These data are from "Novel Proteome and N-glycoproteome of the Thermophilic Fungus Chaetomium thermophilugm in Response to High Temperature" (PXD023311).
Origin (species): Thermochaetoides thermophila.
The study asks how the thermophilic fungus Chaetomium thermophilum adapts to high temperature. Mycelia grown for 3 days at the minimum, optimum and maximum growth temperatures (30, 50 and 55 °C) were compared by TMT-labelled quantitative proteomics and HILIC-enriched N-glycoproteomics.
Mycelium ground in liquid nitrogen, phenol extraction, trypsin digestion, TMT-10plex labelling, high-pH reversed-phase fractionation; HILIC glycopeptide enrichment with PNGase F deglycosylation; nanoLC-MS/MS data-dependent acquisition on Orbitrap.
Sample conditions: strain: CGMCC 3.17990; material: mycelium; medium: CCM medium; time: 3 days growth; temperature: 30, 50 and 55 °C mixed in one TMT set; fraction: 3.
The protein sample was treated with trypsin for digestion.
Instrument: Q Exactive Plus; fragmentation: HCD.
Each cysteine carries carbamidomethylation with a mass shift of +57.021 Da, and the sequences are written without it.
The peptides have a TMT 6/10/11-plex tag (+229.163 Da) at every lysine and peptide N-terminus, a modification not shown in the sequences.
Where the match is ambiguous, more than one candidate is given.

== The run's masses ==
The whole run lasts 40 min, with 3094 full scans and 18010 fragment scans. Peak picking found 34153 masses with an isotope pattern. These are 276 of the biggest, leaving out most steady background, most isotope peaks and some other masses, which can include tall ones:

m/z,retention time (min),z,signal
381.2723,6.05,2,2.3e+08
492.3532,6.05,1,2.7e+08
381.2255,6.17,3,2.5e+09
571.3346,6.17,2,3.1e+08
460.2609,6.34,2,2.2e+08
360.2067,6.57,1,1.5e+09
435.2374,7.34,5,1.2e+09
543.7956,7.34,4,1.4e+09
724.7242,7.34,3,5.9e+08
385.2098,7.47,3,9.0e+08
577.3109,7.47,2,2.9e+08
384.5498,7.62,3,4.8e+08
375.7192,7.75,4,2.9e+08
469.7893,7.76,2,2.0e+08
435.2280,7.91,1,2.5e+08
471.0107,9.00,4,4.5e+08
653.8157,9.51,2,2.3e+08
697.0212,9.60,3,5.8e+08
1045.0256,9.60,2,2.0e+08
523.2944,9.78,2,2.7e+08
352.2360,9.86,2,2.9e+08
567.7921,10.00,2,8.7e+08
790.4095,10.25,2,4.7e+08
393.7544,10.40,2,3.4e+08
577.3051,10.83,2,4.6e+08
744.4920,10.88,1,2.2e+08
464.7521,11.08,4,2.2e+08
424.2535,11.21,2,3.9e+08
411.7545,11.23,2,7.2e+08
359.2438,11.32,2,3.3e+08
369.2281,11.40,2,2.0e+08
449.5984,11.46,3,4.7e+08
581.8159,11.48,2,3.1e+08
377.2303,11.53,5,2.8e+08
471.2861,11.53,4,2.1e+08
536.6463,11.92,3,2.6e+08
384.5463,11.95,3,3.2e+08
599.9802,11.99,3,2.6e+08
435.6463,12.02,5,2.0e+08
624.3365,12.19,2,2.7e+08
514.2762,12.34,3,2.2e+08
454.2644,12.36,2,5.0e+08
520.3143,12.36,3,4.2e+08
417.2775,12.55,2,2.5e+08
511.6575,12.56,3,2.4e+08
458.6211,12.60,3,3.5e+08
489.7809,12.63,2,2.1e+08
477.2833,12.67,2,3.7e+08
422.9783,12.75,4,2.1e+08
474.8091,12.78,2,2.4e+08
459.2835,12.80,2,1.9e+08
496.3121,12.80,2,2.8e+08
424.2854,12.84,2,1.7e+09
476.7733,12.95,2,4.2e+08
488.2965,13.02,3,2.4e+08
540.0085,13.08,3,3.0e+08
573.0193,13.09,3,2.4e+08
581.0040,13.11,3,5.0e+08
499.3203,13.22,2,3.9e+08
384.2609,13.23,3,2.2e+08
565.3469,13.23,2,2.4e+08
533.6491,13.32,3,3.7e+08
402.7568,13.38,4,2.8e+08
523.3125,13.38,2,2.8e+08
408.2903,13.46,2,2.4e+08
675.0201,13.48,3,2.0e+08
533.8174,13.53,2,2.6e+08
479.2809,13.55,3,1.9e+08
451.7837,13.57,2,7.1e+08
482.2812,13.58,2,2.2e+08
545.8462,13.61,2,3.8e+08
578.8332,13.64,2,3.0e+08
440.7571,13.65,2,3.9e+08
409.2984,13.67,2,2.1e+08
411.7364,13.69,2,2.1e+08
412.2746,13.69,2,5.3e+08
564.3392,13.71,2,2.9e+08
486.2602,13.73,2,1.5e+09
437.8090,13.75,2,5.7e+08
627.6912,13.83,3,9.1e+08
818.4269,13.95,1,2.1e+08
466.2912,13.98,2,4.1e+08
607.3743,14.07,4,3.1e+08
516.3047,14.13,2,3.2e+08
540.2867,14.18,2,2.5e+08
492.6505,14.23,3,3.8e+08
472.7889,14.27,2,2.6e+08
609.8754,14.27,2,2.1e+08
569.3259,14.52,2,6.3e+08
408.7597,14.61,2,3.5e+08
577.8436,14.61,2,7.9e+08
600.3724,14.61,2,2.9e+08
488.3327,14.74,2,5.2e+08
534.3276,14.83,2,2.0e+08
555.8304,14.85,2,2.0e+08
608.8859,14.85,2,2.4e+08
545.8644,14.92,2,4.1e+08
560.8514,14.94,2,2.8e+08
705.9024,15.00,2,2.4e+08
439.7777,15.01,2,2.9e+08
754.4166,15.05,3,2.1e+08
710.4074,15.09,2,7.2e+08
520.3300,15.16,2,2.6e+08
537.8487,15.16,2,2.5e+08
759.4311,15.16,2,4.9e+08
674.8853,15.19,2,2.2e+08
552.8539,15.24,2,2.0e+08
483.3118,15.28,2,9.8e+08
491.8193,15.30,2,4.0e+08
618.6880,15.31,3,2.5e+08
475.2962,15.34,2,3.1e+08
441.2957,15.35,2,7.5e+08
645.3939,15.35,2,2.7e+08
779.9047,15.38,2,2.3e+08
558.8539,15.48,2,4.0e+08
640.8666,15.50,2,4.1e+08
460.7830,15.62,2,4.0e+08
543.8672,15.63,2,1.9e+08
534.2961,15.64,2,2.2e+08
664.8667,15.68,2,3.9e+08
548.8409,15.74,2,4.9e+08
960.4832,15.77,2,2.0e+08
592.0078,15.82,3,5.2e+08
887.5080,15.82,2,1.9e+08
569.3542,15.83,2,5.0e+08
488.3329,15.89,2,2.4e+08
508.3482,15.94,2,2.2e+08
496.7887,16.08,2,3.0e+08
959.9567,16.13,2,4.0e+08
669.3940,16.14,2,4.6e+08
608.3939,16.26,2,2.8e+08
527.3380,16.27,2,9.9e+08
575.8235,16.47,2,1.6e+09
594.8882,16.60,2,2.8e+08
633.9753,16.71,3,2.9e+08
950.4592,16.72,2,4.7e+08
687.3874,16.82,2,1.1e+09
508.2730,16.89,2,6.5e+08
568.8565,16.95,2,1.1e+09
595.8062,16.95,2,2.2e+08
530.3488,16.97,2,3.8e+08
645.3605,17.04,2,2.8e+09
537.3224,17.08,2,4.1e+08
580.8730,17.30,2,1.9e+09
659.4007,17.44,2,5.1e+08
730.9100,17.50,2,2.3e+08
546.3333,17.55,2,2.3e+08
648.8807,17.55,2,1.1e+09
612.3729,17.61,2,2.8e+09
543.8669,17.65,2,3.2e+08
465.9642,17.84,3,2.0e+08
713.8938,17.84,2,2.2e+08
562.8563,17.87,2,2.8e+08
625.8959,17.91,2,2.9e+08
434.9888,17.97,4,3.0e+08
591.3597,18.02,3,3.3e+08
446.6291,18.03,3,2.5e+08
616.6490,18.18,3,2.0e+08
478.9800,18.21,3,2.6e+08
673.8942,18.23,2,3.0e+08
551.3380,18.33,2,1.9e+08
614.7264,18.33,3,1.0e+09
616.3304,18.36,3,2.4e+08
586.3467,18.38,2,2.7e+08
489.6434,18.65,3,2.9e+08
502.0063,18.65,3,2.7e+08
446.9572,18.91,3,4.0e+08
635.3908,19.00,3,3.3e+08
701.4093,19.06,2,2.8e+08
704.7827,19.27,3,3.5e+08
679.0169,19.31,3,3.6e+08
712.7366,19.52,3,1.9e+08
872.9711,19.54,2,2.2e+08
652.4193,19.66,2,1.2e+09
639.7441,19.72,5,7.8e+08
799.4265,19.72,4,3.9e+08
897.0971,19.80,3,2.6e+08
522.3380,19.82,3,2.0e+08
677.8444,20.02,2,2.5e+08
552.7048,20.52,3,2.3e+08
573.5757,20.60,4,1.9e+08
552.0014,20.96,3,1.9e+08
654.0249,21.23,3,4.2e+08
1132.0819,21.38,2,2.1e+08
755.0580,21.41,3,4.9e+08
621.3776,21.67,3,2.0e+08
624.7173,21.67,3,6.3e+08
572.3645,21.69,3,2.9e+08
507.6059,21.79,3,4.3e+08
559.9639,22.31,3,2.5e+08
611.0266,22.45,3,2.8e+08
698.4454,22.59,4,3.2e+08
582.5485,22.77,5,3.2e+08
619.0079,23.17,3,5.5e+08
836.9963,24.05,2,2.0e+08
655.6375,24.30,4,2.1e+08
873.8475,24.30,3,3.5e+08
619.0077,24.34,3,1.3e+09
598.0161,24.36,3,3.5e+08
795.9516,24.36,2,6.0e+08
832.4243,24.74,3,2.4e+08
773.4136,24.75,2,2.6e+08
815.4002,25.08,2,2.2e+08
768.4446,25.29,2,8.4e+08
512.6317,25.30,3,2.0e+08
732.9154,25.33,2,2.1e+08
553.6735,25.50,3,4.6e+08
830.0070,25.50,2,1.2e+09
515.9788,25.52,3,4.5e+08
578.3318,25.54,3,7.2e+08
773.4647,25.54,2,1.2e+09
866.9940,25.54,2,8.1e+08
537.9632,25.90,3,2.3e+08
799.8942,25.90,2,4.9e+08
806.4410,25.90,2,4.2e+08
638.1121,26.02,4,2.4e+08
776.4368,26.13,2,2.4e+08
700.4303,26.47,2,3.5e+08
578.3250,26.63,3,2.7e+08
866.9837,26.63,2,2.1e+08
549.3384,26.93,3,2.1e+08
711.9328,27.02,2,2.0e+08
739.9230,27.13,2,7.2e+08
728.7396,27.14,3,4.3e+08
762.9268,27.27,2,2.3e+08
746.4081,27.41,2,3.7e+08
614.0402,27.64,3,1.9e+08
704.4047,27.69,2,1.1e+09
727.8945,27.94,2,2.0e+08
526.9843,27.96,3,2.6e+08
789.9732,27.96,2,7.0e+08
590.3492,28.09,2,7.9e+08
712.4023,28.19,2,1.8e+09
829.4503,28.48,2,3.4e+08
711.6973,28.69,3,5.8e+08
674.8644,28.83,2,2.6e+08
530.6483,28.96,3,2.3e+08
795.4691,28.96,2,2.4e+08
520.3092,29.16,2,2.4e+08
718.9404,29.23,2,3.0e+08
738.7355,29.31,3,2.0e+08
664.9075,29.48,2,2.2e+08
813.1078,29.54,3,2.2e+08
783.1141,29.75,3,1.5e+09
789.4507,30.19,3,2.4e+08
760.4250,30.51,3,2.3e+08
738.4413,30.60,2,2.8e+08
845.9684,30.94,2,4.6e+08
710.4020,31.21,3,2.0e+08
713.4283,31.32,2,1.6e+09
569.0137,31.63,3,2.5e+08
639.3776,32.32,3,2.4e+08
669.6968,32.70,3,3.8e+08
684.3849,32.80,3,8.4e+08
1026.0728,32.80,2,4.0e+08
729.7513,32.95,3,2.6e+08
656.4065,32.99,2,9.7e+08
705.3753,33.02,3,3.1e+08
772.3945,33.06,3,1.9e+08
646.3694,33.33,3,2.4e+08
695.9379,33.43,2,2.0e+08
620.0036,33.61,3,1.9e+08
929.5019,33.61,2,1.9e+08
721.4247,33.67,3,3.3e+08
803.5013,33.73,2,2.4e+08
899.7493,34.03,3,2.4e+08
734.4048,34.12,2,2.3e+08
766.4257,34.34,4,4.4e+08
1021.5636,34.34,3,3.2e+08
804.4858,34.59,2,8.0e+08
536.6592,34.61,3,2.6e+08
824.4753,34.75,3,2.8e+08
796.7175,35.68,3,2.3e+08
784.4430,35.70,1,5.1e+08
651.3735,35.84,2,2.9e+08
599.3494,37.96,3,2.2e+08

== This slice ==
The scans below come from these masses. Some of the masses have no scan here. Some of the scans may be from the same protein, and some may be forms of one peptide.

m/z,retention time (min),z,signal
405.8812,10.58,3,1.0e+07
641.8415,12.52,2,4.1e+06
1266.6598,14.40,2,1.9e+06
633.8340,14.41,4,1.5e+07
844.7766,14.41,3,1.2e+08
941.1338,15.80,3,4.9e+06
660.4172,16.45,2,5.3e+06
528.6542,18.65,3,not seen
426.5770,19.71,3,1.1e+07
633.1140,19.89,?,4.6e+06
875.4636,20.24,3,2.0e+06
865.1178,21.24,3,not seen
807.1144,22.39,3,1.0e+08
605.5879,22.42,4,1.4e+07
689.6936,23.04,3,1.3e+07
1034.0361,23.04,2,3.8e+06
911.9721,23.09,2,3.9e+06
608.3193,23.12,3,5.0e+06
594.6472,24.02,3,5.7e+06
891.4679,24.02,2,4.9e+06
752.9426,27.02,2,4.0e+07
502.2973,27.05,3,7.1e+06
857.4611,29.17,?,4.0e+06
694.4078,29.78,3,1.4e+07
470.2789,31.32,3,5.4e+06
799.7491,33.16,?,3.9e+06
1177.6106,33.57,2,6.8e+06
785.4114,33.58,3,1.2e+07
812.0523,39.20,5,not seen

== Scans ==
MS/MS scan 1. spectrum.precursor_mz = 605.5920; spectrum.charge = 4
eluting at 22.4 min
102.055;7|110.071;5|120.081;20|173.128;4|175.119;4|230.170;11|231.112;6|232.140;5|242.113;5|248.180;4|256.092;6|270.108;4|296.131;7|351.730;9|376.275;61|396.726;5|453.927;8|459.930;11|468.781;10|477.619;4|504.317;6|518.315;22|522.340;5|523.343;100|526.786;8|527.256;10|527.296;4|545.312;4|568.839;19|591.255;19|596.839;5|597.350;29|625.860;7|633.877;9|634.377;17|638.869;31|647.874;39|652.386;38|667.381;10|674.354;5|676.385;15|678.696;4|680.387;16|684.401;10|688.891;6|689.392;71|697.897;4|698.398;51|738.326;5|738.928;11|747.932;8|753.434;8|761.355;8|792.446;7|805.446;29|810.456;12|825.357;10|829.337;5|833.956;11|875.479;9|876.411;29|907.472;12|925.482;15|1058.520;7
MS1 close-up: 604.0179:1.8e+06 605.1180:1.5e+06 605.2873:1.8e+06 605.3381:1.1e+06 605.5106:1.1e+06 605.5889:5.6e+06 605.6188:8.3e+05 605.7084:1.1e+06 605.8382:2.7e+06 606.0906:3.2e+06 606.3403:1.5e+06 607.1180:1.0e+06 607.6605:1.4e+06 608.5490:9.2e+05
Peptide matches:
1) KDFSVTGTTVDGTEFK (very likely, 90%)
Annotated peaks: E immonium (102.06), F immonium (120.08), cleaved tag (230.17), b2 2+ (351.73), y1 (376.28), y5-H2O 2+ (396.73), b4 2+ (468.78), b5 2+ (518.32), y2 (523.34), b6 2+ (568.84), b7 2+ (597.35), y3-H2O (634.38), b8-H2O 2+ (638.87), b8 2+ (647.87), y3 (652.39), b9-H2O 2+ (689.39), b9 2+ (698.40), b10-H2O 2+ (738.93), b10 2+ (747.93), y4 (753.43), y5-H2O (792.45), b11 2+ (805.45), y5 (810.46), b12 2+ (833.96), b13-H2O 2+ (875.48), y6-H2O (907.47), y6 (925.48)

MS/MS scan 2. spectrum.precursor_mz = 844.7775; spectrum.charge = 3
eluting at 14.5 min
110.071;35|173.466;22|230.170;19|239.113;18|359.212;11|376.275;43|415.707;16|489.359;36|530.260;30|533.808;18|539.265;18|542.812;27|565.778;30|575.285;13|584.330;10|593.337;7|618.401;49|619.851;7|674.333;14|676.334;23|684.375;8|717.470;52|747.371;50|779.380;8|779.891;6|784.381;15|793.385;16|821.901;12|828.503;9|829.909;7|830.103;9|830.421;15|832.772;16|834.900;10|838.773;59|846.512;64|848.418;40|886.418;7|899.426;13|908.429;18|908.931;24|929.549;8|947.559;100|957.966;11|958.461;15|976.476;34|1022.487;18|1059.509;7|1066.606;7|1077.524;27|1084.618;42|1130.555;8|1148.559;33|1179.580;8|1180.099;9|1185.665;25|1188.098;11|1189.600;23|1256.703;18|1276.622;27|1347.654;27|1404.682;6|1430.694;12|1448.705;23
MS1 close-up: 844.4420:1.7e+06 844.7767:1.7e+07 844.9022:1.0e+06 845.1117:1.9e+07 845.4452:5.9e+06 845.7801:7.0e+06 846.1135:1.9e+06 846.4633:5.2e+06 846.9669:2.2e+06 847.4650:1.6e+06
Peptide matches:
1) ESETATQTAQATHTEVEIK (near certain, 99%)
Annotated peaks: H immonium (110.07), cleaved tag (230.17), int. TH (239.11), b1 (359.21), y1 (376.28), y2 (489.36), y7-H2O 2+ (533.81), y7 2+ (542.81), b3 (575.29), y8-H2O 2+ (584.33), y8 2+ (593.34), y3 (618.40), y9-H2O 2+ (619.85), b4 (676.33), y10-NH3 2+ (684.38), y4 (717.47), b5 (747.37), b13-H2O 2+ (784.38), b13 2+ (793.39), y5-H2O (828.50), b14-H2O 2+ (834.90), precursor-H2O 3+ (838.77), y5 (846.51), b6 (848.42), b15-H2O 2+ (899.43), b15 2+ (908.43), b15 2+ isotope (908.93), y6-H2O (929.55), y6 (947.56), b16 2+ (957.97), b7-H2O (958.46), b7 (976.48), b17 2+ (1022.49), b8-H2O (1059.51), y7-H2O (1066.61), b8 (1077.52), y7 (1084.62), b9-H2O (1130.56), b9 (1148.56), y8 (1185.67), y9 (1256.70), b10 (1276.62), b11 (1347.65), b12-H2O (1430.69), b12 (1448.71)

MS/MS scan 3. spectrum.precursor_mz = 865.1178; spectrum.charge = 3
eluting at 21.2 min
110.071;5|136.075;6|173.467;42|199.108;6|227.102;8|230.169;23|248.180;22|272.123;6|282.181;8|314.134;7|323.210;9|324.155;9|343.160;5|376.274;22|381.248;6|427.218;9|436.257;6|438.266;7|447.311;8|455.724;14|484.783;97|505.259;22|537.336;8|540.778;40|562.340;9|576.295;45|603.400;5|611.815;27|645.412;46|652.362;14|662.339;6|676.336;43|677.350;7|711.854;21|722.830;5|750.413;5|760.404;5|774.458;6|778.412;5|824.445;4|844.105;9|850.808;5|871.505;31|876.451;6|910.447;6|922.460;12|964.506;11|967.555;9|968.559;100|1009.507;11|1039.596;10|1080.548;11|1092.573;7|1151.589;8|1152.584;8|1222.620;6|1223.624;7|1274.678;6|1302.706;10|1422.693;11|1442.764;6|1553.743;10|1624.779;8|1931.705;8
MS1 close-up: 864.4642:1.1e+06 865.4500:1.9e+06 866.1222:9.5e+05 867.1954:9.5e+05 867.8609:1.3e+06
Peptide matches:
1) AHVN[Deamidated]EEVAAAEAMAPPEPTAK at M+1 (very likely, 90%)
Annotated peaks: H immonium (110.07), int. PT (199.11), int. PE (227.10), cleaved tag (230.17), int. AAE (272.12), y4 2+ (323.21), int. PPE (324.16), int. AAAE (343.16), y1 (376.27), y6 2+ (436.26), b2 (438.27), y2 (447.31), b6 2+ (455.72), y7 2+ (484.78), b7 2+ (505.26), b3 (537.34), b8 2+ (540.78), b9 2+ (576.30), b10 2+ (611.82), y4 (645.41), b4 (652.36), b11 2+ (676.34), y11-NH3 2+ (677.35), b12 2+ (711.85), y5 (774.46), y6 (871.51), b6 (910.45), y7 (968.56), b7 (1009.51), y8 (1039.60), b8 (1080.55), b9 (1151.59), b9 isotope (1152.58), b10 (1222.62), b10 isotope (1223.62), b12 (1422.69), b13 (1553.74), b14 (1624.78)

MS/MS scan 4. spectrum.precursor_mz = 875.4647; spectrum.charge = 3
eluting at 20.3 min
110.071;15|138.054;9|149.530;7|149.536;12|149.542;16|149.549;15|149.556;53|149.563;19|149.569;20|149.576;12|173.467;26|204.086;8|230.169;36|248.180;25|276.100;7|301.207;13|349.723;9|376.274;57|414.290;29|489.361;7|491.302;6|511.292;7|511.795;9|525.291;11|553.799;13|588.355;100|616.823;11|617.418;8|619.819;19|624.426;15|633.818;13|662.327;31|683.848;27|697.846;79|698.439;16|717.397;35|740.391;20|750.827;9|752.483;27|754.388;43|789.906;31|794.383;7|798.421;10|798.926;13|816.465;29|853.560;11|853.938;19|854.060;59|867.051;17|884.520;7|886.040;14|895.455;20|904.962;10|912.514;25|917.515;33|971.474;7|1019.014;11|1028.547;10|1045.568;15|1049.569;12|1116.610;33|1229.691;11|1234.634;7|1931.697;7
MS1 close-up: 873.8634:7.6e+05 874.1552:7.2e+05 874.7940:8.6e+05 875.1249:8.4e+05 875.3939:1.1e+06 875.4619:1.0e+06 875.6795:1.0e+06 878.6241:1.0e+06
Peptide matches:
1) ALPLQCHGCGALAQTVEPDK at M+1 (near certain, 99%)
Annotated peaks: H immonium (110.07), cleaved tag (230.17), b1 (301.21), y1 (376.27), b2 (414.29), y2 (491.30), b7 2+ (525.29), b8 2+ (553.80), y3 (588.36), b4 (624.43), b9 2+ (633.82), b10 2+ (662.33), b11 2+ (697.85), y4 (717.40), b5 (752.48), b12 2+ (754.39), b13 2+ (789.91), y5 (816.47), b14 2+ (853.94), a6 (884.52), b15-H2O 2+ (895.46), b6 (912.51), y6 (917.52), y7-NH3 (1028.55), y7 (1045.57), b7 (1049.57), y8 (1116.61), y9 (1229.69)

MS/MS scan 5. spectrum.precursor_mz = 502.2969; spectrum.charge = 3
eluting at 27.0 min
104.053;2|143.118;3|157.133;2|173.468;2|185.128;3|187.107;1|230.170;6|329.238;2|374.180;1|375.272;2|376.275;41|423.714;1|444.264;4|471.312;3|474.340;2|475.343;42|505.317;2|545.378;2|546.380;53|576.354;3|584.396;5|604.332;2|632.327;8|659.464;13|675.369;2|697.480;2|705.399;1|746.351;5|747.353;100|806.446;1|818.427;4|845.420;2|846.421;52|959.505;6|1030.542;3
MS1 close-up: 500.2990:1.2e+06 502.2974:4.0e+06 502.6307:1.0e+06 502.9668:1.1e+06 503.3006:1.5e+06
Peptide matches:
1) VN[Deamidated]GMDVLAVK (near certain, 99%)
Annotated peaks: M immonium (104.05), int. LA-CO (157.13), int. LA (185.13), cleaved tag (230.17), b1 (329.24), y1 (376.28), b2 (444.26), y2 (475.34), y3 (546.38), a4 (604.33), b4 (632.33), y4 (659.46), b5 (747.35), a6 (818.43), b6 (846.42), b7 (959.51), b8 (1030.54)

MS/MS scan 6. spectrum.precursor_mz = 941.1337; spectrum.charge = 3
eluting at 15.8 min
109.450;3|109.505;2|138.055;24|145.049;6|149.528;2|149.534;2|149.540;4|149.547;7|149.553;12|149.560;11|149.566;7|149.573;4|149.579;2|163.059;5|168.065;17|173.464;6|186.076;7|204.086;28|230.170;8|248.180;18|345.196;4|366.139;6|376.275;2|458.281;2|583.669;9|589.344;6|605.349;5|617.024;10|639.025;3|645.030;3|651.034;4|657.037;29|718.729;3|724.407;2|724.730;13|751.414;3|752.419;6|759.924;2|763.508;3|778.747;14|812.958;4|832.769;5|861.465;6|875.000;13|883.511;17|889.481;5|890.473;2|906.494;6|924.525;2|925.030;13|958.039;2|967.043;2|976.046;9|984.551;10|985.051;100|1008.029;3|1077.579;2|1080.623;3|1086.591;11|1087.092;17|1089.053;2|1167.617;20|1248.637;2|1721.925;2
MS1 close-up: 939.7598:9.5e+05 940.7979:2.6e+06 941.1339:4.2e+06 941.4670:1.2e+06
Peptide matches: no reliable match

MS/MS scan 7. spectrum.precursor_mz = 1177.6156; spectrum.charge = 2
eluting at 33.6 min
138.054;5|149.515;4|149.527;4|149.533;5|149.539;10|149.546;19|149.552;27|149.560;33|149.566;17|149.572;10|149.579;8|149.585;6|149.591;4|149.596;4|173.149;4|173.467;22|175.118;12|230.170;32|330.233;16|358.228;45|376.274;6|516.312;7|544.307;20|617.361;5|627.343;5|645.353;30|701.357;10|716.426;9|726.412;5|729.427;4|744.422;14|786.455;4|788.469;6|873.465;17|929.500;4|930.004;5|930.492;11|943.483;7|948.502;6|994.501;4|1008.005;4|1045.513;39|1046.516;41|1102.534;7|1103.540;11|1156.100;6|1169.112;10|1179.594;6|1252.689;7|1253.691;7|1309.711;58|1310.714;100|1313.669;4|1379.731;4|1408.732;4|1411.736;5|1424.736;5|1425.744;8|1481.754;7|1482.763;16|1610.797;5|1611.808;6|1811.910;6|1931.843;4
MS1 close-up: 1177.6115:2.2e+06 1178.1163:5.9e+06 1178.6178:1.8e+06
Peptide matches:
1) QWTVEGN[Deamidated]GPLVLEYVTYR (near certain, 99%)
Annotated peaks: y1 (175.12), cleaved tag (230.17), a1 (330.23), b1 (358.23), a2 (516.31), b2 (544.31), a3 (617.36), b3-H2O (627.34), b3 (645.35), y5 (701.36), a4 (716.43), b4-H2O (726.41), b4 (744.42), b5 (873.47), b6 (930.49), y7 (943.48), b7 (1045.51), b7 isotope (1046.52), b8 (1102.53), y10 (1252.69), y10 isotope (1253.69), y11 (1309.71), b11 (1411.74), y12 (1424.74), y12 isotope (1425.74), y13 (1481.75), y14 (1610.80), y14 isotope (1611.81)

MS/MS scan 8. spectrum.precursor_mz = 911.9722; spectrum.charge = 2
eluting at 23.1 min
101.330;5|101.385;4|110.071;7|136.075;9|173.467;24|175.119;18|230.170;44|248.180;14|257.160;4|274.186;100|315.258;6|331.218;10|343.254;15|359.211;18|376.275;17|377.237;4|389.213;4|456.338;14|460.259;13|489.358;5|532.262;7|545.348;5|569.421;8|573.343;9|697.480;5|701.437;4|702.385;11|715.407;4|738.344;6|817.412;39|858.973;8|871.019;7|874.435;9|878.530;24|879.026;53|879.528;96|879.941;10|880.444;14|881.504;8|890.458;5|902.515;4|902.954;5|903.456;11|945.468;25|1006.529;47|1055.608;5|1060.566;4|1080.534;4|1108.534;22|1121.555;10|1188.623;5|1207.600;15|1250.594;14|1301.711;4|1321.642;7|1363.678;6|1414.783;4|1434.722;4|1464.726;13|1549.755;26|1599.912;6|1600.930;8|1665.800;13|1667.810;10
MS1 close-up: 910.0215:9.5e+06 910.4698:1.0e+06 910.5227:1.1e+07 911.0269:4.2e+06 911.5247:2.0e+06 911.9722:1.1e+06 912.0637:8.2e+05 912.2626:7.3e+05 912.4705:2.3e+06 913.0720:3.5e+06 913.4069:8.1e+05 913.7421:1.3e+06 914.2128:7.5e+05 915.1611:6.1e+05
Peptide matches:
1) ETIEDGAYVNLDVR (near certain, 99%)
Annotated peaks: Y immonium (136.08), y1 (175.12), cleaved tag (230.17), y2-NH3 (257.16), y2 (274.19), a1 (331.22), b1 (359.21), y3 (389.21), b2 (460.26), a3 (545.35), b3 (573.34), b4 (702.39), y6 (715.41), b5 (817.41), b6 (874.44), precursor-NH3 2+ (903.46), b7 (945.47), y9 (1006.53), a8 (1080.53), b8 (1108.53), y10 (1121.56), b9 (1207.60), y11 (1250.59), b10 (1321.64), y12 (1363.68), b11 (1434.72), y13 (1464.73), b12 (1549.76)

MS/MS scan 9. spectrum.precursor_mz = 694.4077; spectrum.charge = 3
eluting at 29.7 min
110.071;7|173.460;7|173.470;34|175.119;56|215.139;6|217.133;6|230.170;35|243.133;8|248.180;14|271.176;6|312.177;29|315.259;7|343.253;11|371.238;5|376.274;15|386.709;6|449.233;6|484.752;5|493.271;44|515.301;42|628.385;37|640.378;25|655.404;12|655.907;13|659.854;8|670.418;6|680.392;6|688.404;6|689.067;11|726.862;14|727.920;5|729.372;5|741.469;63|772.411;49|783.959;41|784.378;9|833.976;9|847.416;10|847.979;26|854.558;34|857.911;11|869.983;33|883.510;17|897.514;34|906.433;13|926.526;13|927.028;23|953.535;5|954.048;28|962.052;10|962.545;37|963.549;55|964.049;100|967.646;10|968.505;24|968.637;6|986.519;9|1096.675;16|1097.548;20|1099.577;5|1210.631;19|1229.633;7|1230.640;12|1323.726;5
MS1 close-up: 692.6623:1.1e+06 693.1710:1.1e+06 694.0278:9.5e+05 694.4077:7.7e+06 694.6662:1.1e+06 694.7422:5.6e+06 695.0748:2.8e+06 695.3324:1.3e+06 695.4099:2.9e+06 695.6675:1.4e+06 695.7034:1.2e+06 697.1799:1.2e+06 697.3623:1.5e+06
Peptide matches:
1) LGDILILQ[Deamidated]GRPCQVIR (near certain, 99%)
Annotated peaks: y1 (175.12), int. LQ[Deamidated]-CO (215.14), cleaved tag (230.17), int. LQ[Deamidated] (243.13), y2-NH3 (271.18), a1 (315.26), b1 (343.25), y6 2+ (386.71), y8-NH3 2+ (484.75), y8 2+ (493.27), b3 (515.30), b4 (628.39), b10 2+ (655.40), b10 2+ isotope (655.91), precursor-H2O 3+ (688.40), b5 (741.47), y6 (772.41), b13 2+ (847.98), b6 (854.56), y15 2+ (869.98), b14 2+ (897.51), b15 2+ (954.05), b7 (967.65), y8-NH3 (968.51), b8 (1096.68), y9-NH3 (1097.55), y10-NH3 (1210.63), y11-NH3 (1323.73)

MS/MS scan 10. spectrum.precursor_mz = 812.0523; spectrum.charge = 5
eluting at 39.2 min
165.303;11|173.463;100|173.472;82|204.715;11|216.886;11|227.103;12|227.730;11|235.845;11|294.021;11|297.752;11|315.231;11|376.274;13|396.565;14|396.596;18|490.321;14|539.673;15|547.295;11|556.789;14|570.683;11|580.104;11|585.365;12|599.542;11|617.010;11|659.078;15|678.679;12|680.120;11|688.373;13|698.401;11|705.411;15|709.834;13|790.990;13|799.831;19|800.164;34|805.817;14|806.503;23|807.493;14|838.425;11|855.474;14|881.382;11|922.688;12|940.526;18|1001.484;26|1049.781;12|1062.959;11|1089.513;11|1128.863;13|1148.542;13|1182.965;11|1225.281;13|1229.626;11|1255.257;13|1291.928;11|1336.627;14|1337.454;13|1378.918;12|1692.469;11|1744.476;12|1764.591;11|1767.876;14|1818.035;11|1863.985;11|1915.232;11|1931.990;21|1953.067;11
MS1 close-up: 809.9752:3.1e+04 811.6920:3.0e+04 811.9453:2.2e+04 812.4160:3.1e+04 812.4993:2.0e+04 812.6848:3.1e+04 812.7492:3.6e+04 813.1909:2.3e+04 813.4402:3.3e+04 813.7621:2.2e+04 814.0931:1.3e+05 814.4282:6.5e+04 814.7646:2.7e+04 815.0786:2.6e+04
Peptide matches: not identified

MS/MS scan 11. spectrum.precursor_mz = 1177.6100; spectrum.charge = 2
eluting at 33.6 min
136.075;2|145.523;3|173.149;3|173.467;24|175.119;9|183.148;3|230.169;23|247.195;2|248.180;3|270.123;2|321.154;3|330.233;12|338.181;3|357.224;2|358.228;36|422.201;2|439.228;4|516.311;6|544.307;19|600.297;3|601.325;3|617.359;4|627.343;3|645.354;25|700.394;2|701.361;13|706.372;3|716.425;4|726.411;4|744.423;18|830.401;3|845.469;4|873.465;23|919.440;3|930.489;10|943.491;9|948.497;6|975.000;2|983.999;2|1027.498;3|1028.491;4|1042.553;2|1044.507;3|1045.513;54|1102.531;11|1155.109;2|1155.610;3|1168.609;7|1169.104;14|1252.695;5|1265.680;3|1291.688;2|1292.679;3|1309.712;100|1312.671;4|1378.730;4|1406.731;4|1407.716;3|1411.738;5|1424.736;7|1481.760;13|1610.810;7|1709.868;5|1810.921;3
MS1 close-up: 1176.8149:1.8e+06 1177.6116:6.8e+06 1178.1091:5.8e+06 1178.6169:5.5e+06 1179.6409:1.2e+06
Same precursor as scan 7 and at about the same time. Shared peaks include that scan's y1, y5, y7, y10, y11, y12, y13 and y14.
Peptide matches:
1) QWTVEGN[Deamidated]GPLVLEYVTYR (near certain, 99%)
Annotated peaks: Y immonium (136.08), y1 (175.12), cleaved tag (230.17), y2-NH3 (321.15), a1 (330.23), y2 (338.18), b1 (358.23), y3-NH3 (422.20), y3 (439.23), a2 (516.31), b2 (544.31), a3 (617.36), b3-H2O (627.34), b3 (645.35), y5 (701.36), a4 (716.43), b4-H2O (726.41), b4 (744.42), y6 (830.40), a5 (845.47), b5 (873.47), b6 (930.49), y7 (943.49), b7-H2O (1027.50), b7-NH3 (1028.49), y8 (1042.55), b7 (1045.51), b8 (1102.53), precursor-H2O 2+ (1168.61), precursor-NH3 2+ (1169.10), y10 (1252.70), y11-NH3 (1292.68), y11 (1309.71), b10 (1312.67), y12-H2O (1406.73), y12-NH3 (1407.72), b11 (1411.74), y12 (1424.74), y13 (1481.76), y14 (1610.81), y15 (1709.87), y16 (1810.92)

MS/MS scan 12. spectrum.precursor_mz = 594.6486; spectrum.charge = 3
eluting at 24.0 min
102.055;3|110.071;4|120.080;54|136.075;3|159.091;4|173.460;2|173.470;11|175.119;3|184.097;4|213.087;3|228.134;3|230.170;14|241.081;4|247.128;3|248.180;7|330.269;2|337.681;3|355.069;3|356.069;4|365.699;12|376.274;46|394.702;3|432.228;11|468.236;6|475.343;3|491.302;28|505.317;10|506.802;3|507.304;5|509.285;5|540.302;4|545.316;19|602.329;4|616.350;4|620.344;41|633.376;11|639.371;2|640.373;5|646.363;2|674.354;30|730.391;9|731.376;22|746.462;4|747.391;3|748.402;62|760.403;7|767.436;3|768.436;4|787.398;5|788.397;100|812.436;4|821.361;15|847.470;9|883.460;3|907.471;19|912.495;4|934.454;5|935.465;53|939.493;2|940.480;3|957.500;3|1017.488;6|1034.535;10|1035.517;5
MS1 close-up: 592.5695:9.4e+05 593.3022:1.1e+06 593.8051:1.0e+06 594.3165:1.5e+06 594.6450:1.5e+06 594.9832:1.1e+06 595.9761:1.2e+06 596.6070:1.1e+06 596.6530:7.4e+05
Peptide matches:
1) SDLENFVQEDK (near certain, 99%)
Annotated peaks: E immonium (102.06), F immonium (120.08), int. VQ (228.13), cleaved tag (230.17), y4-H2O 2+ (365.70), y1 (376.27), b2 (432.23), y2 (491.30), b3 (545.32), y3-H2O (602.33), y3 (620.34), a4 (646.36), b4 (674.35), y4-H2O (730.39), y4-NH3 (731.38), y4 (748.40), a5 (760.40), b5 (788.40), y5 (847.47), a6 (907.47), b6 (935.47), b7 (1034.54)

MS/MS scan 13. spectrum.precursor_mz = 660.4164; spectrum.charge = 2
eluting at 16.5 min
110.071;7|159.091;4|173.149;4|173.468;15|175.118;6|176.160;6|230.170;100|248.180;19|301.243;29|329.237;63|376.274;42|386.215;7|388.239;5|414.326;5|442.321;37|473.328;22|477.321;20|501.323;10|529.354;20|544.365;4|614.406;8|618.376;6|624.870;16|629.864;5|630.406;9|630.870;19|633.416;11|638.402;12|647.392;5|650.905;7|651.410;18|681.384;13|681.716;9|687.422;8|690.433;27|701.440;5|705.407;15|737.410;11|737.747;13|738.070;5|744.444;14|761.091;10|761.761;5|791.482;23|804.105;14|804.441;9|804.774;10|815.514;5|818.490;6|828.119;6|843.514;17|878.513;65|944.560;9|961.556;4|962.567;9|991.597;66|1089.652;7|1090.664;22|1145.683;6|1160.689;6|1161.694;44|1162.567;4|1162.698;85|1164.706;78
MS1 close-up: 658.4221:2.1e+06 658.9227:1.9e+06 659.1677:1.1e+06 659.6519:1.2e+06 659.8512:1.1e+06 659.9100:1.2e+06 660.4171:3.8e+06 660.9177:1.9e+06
Peptide matches:
1) VISTGGVTK (near certain, 99%)
Annotated peaks: cleaved tag (230.17), a1 (301.24), b1 (329.24), y1 (376.27), a2 (414.33), b2 (442.32), y2 (477.32), b3 (529.35), b4 (630.41), y4 (633.42), precursor-H2O 2+ (651.41), b5 (687.42), y5 (690.43), b6 (744.44), y6 (791.48), a7 (815.51), b7 (843.51), y7 (878.51), b8 (944.56), y8 (991.60)

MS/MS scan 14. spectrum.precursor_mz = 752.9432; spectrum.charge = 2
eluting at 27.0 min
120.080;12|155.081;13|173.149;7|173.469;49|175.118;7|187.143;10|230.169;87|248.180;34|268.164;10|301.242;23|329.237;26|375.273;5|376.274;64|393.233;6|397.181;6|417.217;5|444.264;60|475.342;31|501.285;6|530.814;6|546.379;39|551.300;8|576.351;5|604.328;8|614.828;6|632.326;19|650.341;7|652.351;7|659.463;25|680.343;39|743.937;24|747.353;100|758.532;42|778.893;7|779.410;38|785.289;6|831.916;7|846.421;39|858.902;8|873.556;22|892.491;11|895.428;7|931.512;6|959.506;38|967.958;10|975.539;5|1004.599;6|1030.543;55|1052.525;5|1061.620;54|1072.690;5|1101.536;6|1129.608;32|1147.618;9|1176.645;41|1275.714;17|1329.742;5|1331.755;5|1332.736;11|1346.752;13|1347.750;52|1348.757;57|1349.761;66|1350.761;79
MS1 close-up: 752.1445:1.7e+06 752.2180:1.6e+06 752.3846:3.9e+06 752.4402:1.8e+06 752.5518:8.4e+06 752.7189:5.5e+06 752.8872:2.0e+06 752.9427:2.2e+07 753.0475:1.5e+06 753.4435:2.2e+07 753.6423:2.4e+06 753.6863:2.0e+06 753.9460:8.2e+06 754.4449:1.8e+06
The same neutral mass as scan 5, in a different charge state and at about the same time. The peaks in common include that scan's b5, b6, b7, b8, y1, y2, y3 and y4.
Peptide matches:
1) VN[Deamidated]GMDVLAVK (near certain, 99%)
Annotated peaks: cleaved tag (230.17), a1 (301.24), b1 (329.24), y1 (376.27), b2 (444.26), y2 (475.34), b3 (501.29), y3 (546.38), a4 (604.33), b4 (632.33), y4 (659.46), precursor-H2O 2+ (743.94), b5 (747.35), y5 (758.53), b6 (846.42), y6 (873.56), a7 (931.51), b7 (959.51), y7 (1004.60), b8 (1030.54), y8 (1061.62), b9 (1129.61), y9 (1176.65)

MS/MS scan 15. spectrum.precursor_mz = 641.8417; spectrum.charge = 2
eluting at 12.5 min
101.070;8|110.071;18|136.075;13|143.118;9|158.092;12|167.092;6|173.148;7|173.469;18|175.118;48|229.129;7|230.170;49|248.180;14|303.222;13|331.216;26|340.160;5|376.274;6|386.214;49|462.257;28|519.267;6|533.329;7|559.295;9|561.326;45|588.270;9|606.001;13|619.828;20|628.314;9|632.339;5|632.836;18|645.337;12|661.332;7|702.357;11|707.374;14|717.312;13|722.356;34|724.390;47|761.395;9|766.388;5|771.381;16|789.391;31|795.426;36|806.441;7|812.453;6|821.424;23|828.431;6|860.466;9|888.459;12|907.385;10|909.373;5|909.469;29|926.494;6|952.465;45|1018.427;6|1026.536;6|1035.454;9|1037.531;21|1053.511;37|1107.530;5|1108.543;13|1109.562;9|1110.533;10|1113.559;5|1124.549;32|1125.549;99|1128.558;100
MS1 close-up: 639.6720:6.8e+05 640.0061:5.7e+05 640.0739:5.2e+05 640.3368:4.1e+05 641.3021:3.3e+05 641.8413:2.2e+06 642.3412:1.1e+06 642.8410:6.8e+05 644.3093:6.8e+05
Peptide matches:
1) TMVYANQAR (near certain, 99%)
Annotated peaks: Q immonium (101.07), Y immonium (136.08), y1-NH3 (158.09), y1 (175.12), y2-NH3 (229.13), cleaved tag (230.17), a1 (303.22), b1 (331.22), b2 (462.26), a3 (533.33), y5 (559.30), b3 (561.33), precursor-H2O 2+ (632.84), y6 (722.36), b4 (724.39), b5 (795.43), y7 (821.42), b6 (909.47), y8 (952.47), b7 (1037.53)

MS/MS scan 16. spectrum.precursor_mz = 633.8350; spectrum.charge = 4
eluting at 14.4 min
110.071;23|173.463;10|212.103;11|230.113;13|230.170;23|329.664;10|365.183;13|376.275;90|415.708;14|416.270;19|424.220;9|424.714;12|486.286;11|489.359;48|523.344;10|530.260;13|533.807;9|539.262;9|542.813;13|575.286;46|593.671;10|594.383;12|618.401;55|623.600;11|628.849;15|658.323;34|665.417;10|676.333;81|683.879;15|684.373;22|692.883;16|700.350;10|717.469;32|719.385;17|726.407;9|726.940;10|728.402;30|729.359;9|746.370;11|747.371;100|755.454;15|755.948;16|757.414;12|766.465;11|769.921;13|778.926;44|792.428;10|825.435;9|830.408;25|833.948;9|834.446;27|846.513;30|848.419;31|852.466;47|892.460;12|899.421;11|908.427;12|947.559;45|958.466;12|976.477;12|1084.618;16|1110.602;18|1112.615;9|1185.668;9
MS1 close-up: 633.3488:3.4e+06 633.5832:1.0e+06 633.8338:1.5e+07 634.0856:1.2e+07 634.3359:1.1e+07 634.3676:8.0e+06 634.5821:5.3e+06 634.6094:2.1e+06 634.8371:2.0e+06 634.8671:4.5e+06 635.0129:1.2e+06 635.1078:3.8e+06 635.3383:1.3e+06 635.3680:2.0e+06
The same neutral mass as scan 2, in a different charge state and at about the same time. Recurring here: scan 2's y2, y3, y4, y5, y6, y7, y7 2+ and y8.
Peptide matches:
1) ESETATQTAQATHTEVEIK (near certain, 99%)
Annotated peaks: H immonium (110.07), int. TQ-H2O (212.10), int. TQ (230.11), cleaved tag (230.17), y1 (376.28), y2 (489.36), y7-H2O 2+ (533.81), y7 2+ (542.81), b3 (575.29), y3 (618.40), y9 2+ (628.85), b4-H2O (658.32), b4 (676.33), y10-H2O 2+ (683.88), y10-NH3 2+ (684.37), y10 2+ (692.88), y4 (717.47), y11 2+ (728.40), b5-H2O (729.36), b5 (747.37), y12-H2O 2+ (769.92), y12 2+ (778.93), b6-H2O (830.41), y13-H2O 2+ (833.95), y13-NH3 2+ (834.45), y5 (846.51), b6 (848.42), b15-H2O 2+ (899.42), b15 2+ (908.43), y6 (947.56), b7-H2O (958.47), b7 (976.48), y7 (1084.62), y8 (1185.67)

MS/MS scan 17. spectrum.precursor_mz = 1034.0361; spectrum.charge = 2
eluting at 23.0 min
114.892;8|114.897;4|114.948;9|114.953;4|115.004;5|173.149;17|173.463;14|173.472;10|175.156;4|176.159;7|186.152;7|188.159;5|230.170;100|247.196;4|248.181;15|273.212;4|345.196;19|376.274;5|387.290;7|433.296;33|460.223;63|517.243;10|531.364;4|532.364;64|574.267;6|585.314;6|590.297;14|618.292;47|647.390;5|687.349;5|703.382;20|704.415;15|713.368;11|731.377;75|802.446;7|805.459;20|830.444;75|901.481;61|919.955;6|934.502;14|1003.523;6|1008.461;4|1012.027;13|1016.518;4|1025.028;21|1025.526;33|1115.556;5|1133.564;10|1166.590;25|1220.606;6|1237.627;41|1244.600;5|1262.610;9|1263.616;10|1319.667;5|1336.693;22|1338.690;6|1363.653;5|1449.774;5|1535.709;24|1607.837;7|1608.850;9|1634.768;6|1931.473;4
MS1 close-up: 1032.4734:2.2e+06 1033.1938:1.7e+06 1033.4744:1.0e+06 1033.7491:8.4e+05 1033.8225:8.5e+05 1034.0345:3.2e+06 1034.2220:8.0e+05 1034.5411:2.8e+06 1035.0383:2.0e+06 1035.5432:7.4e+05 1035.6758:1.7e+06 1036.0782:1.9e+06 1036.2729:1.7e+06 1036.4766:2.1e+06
Peptide matches: no peptide assigned

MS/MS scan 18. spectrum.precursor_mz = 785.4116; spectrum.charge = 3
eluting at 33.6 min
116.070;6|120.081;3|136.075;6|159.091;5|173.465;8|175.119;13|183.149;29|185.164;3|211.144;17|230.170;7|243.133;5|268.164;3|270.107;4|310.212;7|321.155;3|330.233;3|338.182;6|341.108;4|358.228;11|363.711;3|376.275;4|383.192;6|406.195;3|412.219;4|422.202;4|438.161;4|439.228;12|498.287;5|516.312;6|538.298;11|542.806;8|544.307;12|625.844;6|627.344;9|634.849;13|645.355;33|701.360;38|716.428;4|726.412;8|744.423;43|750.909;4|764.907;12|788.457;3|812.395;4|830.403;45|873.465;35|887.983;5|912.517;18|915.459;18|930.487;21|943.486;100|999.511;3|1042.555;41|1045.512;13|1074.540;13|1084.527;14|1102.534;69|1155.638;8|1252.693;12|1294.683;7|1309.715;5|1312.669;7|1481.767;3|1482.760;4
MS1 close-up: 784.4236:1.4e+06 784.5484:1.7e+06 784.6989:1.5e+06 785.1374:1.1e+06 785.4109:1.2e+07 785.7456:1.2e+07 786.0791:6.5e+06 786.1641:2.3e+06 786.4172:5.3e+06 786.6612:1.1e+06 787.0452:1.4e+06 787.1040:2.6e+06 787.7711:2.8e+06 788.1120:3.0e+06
The same neutral mass as scan 7, at another charge and at about the same time. Recurring here: that scan's b7, b8, y1, y5, y7, y10, y11 and y13.
Peptide matches:
1) QWTVEGN[Deamidated]GPLVLEYVTYR (near certain, 99%)
Annotated peaks: Y immonium (136.08), W immonium (159.09), y1 (175.12), int. PL-CO (183.15), int. PL (211.14), cleaved tag (230.17), int. LE (243.13), int. GPL (268.16), int. N[Deamidated]GP (270.11), int. PLV (310.21), y2-NH3 (321.16), a1 (330.23), y2 (338.18), b1 (358.23), int. N[Deamidated]GPL (383.19), int. LEY (406.20), y3-NH3 (422.20), y3 (439.23), a2 (516.31), y4 (538.30), b2 (544.31), b3-H2O (627.34), b3 (645.36), y5 (701.36), a4 (716.43), b4-H2O (726.41), b4 (744.42), y6-H2O (812.40), y6 (830.40), b5 (873.47), b6 (930.49), y7 (943.49), y8 (1042.56), b7 (1045.51), a8 (1074.54), b8-H2O (1084.53), b8 (1102.53), y9 (1155.64), y10 (1252.69), y11 (1309.72), b10 (1312.67), y13 (1481.77), y13 isotope (1482.76)

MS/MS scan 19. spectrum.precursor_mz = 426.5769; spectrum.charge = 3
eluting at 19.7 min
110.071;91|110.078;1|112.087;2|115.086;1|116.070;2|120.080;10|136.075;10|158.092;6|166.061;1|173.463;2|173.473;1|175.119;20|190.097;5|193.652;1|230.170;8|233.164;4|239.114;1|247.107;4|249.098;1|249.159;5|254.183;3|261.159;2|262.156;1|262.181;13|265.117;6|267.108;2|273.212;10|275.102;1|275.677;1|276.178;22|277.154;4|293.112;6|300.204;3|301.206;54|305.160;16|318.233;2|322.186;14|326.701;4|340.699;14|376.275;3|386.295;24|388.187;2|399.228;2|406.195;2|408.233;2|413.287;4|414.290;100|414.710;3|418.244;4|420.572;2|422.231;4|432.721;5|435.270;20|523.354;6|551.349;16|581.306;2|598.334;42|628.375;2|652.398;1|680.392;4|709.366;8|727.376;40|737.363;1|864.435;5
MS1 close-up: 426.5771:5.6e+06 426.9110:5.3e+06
Peptide matches:
1) AIHEYLFR (near certain, 99%)
Annotated peaks: H immonium (110.07), R-NH3 immonium (112.09), F immonium (120.08), Y immonium (136.08), y1-NH3 (158.09), y1 (175.12), cleaved tag (230.17), int. LF-CO (233.16), int. HE-CO (239.11), int. HE-H2O (249.10), int. YL-CO (249.16), int. LF (261.16), int. EY-CO (265.12), int. HE (267.11), a1 (273.21), int. EY-H2O (275.10), b3 2+ (276.18), int. YL (277.15), int. EY (293.11), b1 (301.21), y2-NH3 (305.16), y2 (322.19), b4 2+ (340.70), a2 (386.30), int. EYL-H2O (388.19), int. EYL (406.20), b2 (414.29), y3-NH3 (418.24), precursor-H2O 3+ (420.57), b5 2+ (422.23), y6 2+ (432.72), y3 (435.27), a3 (523.35), b3 (551.35), y4-NH3 (581.31), y4 (598.33), a4 (652.40), b4 (680.39), y5-H2O (709.37), y5 (727.38), y6 (864.44)

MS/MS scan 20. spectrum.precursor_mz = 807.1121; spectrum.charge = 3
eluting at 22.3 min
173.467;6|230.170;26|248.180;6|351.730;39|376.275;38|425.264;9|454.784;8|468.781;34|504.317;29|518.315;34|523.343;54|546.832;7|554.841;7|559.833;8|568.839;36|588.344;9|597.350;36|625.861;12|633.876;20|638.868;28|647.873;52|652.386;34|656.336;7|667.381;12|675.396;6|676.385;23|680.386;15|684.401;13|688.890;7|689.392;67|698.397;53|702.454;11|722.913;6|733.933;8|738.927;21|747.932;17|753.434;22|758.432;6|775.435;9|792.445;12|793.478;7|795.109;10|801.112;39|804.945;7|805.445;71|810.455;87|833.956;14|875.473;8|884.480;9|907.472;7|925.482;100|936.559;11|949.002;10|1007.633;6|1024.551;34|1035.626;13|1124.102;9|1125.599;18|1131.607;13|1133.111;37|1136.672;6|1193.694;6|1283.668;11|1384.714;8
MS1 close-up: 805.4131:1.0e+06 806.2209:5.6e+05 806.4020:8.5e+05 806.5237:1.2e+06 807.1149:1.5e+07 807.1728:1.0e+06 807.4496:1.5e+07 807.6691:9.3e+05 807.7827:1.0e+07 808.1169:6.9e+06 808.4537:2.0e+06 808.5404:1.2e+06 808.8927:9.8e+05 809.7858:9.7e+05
Same neutral mass as scan 1, in a different charge state and at about the same time. Recurring here: scan 1's b11 2+, b12 2+, y1, y2, y3, y4, y5 and y6.
Peptide matches:
1) KDFSVTGTTVDGTEFK (near certain, 99%)
Annotated peaks: cleaved tag (230.17), b2 2+ (351.73), y1 (376.28), b3 2+ (425.26), b4 2+ (468.78), b5 2+ (518.32), y2 (523.34), b6-H2O 2+ (559.83), b6 2+ (568.84), b7-H2O 2+ (588.34), b7 2+ (597.35), b8-H2O 2+ (638.87), b8 2+ (647.87), y3 (652.39), b9-H2O 2+ (689.39), b9 2+ (698.40), b2 (702.45), b10-H2O 2+ (738.93), b10 2+ (747.93), y4 (753.43), y5-H2O (792.45), precursor-H2O 3+ (801.11), b11 2+ (805.45), y5 (810.46), b12 2+ (833.96), b13-H2O 2+ (875.47), b13 2+ (884.48), y6-H2O (907.47), y6 (925.48), b4 (936.56), b14 2+ (949.00), a5 (1007.63), y7 (1024.55), b5 (1035.63), y8 (1125.60), b6 (1136.67), b7 (1193.69), y10 (1283.67), y11 (1384.71)

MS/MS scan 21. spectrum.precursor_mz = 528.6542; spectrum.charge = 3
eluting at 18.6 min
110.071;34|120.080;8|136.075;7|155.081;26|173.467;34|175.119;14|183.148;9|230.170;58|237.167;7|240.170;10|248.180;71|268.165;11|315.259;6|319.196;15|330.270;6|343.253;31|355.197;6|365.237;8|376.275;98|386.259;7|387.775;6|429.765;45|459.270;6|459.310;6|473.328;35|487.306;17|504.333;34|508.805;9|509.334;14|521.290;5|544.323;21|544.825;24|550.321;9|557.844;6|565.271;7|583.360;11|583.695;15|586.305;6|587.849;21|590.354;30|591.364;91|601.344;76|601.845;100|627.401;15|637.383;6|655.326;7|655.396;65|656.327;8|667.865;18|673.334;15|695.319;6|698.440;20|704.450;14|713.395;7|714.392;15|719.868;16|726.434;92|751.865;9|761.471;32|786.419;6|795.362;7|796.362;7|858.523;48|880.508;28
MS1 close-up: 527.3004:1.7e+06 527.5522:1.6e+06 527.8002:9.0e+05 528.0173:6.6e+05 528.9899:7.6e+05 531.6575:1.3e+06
Peptide matches:
1) LPSQAPGLSQK (near certain, 99%)
Annotated peaks: int. PG (155.08), cleaved tag (230.17), int. PGL (268.17), a1 (315.26), b1 (343.25), int. PGLS (355.20), y1 (376.28), y6 2+ (429.77), y2-NH3 (487.31), y2 (504.33), y3 (591.36), a4 (627.40), b4-H2O (637.38), b4 (655.40), a5 (698.44), y4 (704.45), b5 (726.43), y5 (761.47), y6 (858.52), b7 (880.51)

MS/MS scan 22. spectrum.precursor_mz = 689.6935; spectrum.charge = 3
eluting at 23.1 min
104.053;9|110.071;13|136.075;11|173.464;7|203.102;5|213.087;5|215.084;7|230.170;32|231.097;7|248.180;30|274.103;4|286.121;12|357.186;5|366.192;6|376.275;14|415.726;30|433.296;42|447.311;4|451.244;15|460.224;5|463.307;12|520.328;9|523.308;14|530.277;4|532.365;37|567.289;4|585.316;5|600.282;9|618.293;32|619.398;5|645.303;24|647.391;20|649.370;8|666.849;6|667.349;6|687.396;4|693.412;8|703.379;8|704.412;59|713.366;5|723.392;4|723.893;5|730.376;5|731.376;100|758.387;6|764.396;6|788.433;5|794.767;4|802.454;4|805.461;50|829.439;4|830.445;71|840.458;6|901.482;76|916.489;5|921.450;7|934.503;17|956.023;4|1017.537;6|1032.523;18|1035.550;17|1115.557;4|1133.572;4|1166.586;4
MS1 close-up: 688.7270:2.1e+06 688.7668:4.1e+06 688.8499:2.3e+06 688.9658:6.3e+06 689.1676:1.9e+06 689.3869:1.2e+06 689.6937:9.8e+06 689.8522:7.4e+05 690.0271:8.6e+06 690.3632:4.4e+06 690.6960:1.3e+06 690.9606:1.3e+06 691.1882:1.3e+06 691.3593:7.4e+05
Peptide matches: no confident match

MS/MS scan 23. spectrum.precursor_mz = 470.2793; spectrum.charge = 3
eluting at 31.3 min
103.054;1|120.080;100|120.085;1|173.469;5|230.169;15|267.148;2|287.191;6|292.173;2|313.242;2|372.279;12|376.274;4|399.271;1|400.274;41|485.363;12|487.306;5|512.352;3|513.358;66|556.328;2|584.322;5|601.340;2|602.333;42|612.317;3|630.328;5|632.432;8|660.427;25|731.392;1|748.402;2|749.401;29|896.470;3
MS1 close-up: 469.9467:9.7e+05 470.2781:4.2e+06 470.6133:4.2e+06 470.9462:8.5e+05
Peptide matches: unassigned

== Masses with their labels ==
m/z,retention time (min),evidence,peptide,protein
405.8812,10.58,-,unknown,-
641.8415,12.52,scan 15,TMVYANQAR,mitogen-activated protein kinase (G0S4H6)
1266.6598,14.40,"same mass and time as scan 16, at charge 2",ESETATQTAQATHTEVEIK,Putative woronin body protein (G0S1L2)
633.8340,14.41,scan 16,ESETATQTAQATHTEVEIK,Putative woronin body protein (G0S1L2)
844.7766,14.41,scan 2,ESETATQTAQATHTEVEIK,Putative woronin body protein (G0S1L2)
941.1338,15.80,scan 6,unknown,-
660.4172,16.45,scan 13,VISTGGVTK,mitogen-activated protein kinase (G0S4H6)
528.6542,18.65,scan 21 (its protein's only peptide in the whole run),LPSQAPGLSQK,GTPase-activating protein GYP7 (G0SFD4) (rests on one peptide)
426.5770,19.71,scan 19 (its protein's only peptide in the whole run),AIHEYLFR,40S ribosomal protein s10-like protein (G0RZD8) (rests on one peptide)
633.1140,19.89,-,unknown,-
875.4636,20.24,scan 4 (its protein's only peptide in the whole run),ALPLQCHGCGALAQTVEPDK at M+1,"Genetic interactor of prohibitins 3, mitochondrial (G0S041) (rests on one peptide)"
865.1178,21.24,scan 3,AHVN[Deamidated]EEVAAAEAMAPPEPTAK at M+1,CTHT_0069820
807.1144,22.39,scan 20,KDFSVTGTTVDGTEFK,Putative woronin body protein (G0S1L2)
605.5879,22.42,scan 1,KDFSVTGTTVDGTEFK,Putative woronin body protein (G0S1L2)
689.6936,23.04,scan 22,unknown,-
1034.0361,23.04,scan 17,unknown,-
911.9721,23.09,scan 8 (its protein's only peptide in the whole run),ETIEDGAYVNLDVR,Phosphatidylglycerol/phosphatidylinositol transfer protein (G0S3R7) (rests on one peptide)
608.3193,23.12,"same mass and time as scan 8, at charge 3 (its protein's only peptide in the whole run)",ETIEDGAYVNLDVR,Phosphatidylglycerol/phosphatidylinositol transfer protein (G0S3R7) (rests on one peptide)
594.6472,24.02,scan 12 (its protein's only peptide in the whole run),SDLENFVQEDK,"Genetic interactor of prohibitins 3, mitochondrial (G0S041) (rests on one peptide)"
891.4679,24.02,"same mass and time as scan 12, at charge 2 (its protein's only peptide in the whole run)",SDLENFVQEDK,"Genetic interactor of prohibitins 3, mitochondrial (G0S041) (rests on one peptide)"
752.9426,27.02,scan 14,VN[Deamidated]GMDVLAVK,CTHT_0069820
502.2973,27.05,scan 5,VN[Deamidated]GMDVLAVK,CTHT_0069820
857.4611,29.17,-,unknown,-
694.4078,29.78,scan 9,LGDILILQ[Deamidated]GRPCQVIR,Putative woronin body protein (G0S1L2)
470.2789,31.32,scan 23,unknown,-
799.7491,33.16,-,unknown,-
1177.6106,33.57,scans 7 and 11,QWTVEGN[Deamidated]GPLVLEYVTYR,CTHT_0069820
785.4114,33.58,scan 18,QWTVEGN[Deamidated]GPLVLEYVTYR,CTHT_0069820
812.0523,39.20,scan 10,unknown,-

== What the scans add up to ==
- Scans 1, 2, 9, 16 and 20: 3 peptides of Putative woronin body protein (CTHT_0014000, G0S1L2, Chaetomium thermophilum). These scans cover residues 82-100, 219-234 and 392-407 of its 527 residues.
- Scans 3, 5, 7, 11, 14 and 18: 3 peptides of Pyruvate dehydrogenase E1 component subunit alpha, mitochondrial (CTHT_0069820, G0SHF3, Chaetomium thermophilum). These scans cover residues 273-282, 290-307 and 363-383 of its 411 residues.
- Scans 4 and 12: 2 peptides of Genetic interactor of prohibitins 3, mitochondrial (CTHT_0008650, G0S041, Chaetomium thermophilum). These scans cover residues 85-104 and 459-469 of its 781 residues.
- Scans 13 and 15: 2 peptides of mitogen-activated protein kinase (CTHT_0022860, G0S4H6, Chaetomium thermophilum). These scans cover residues 119-127 and 256-264 of its 902 residues.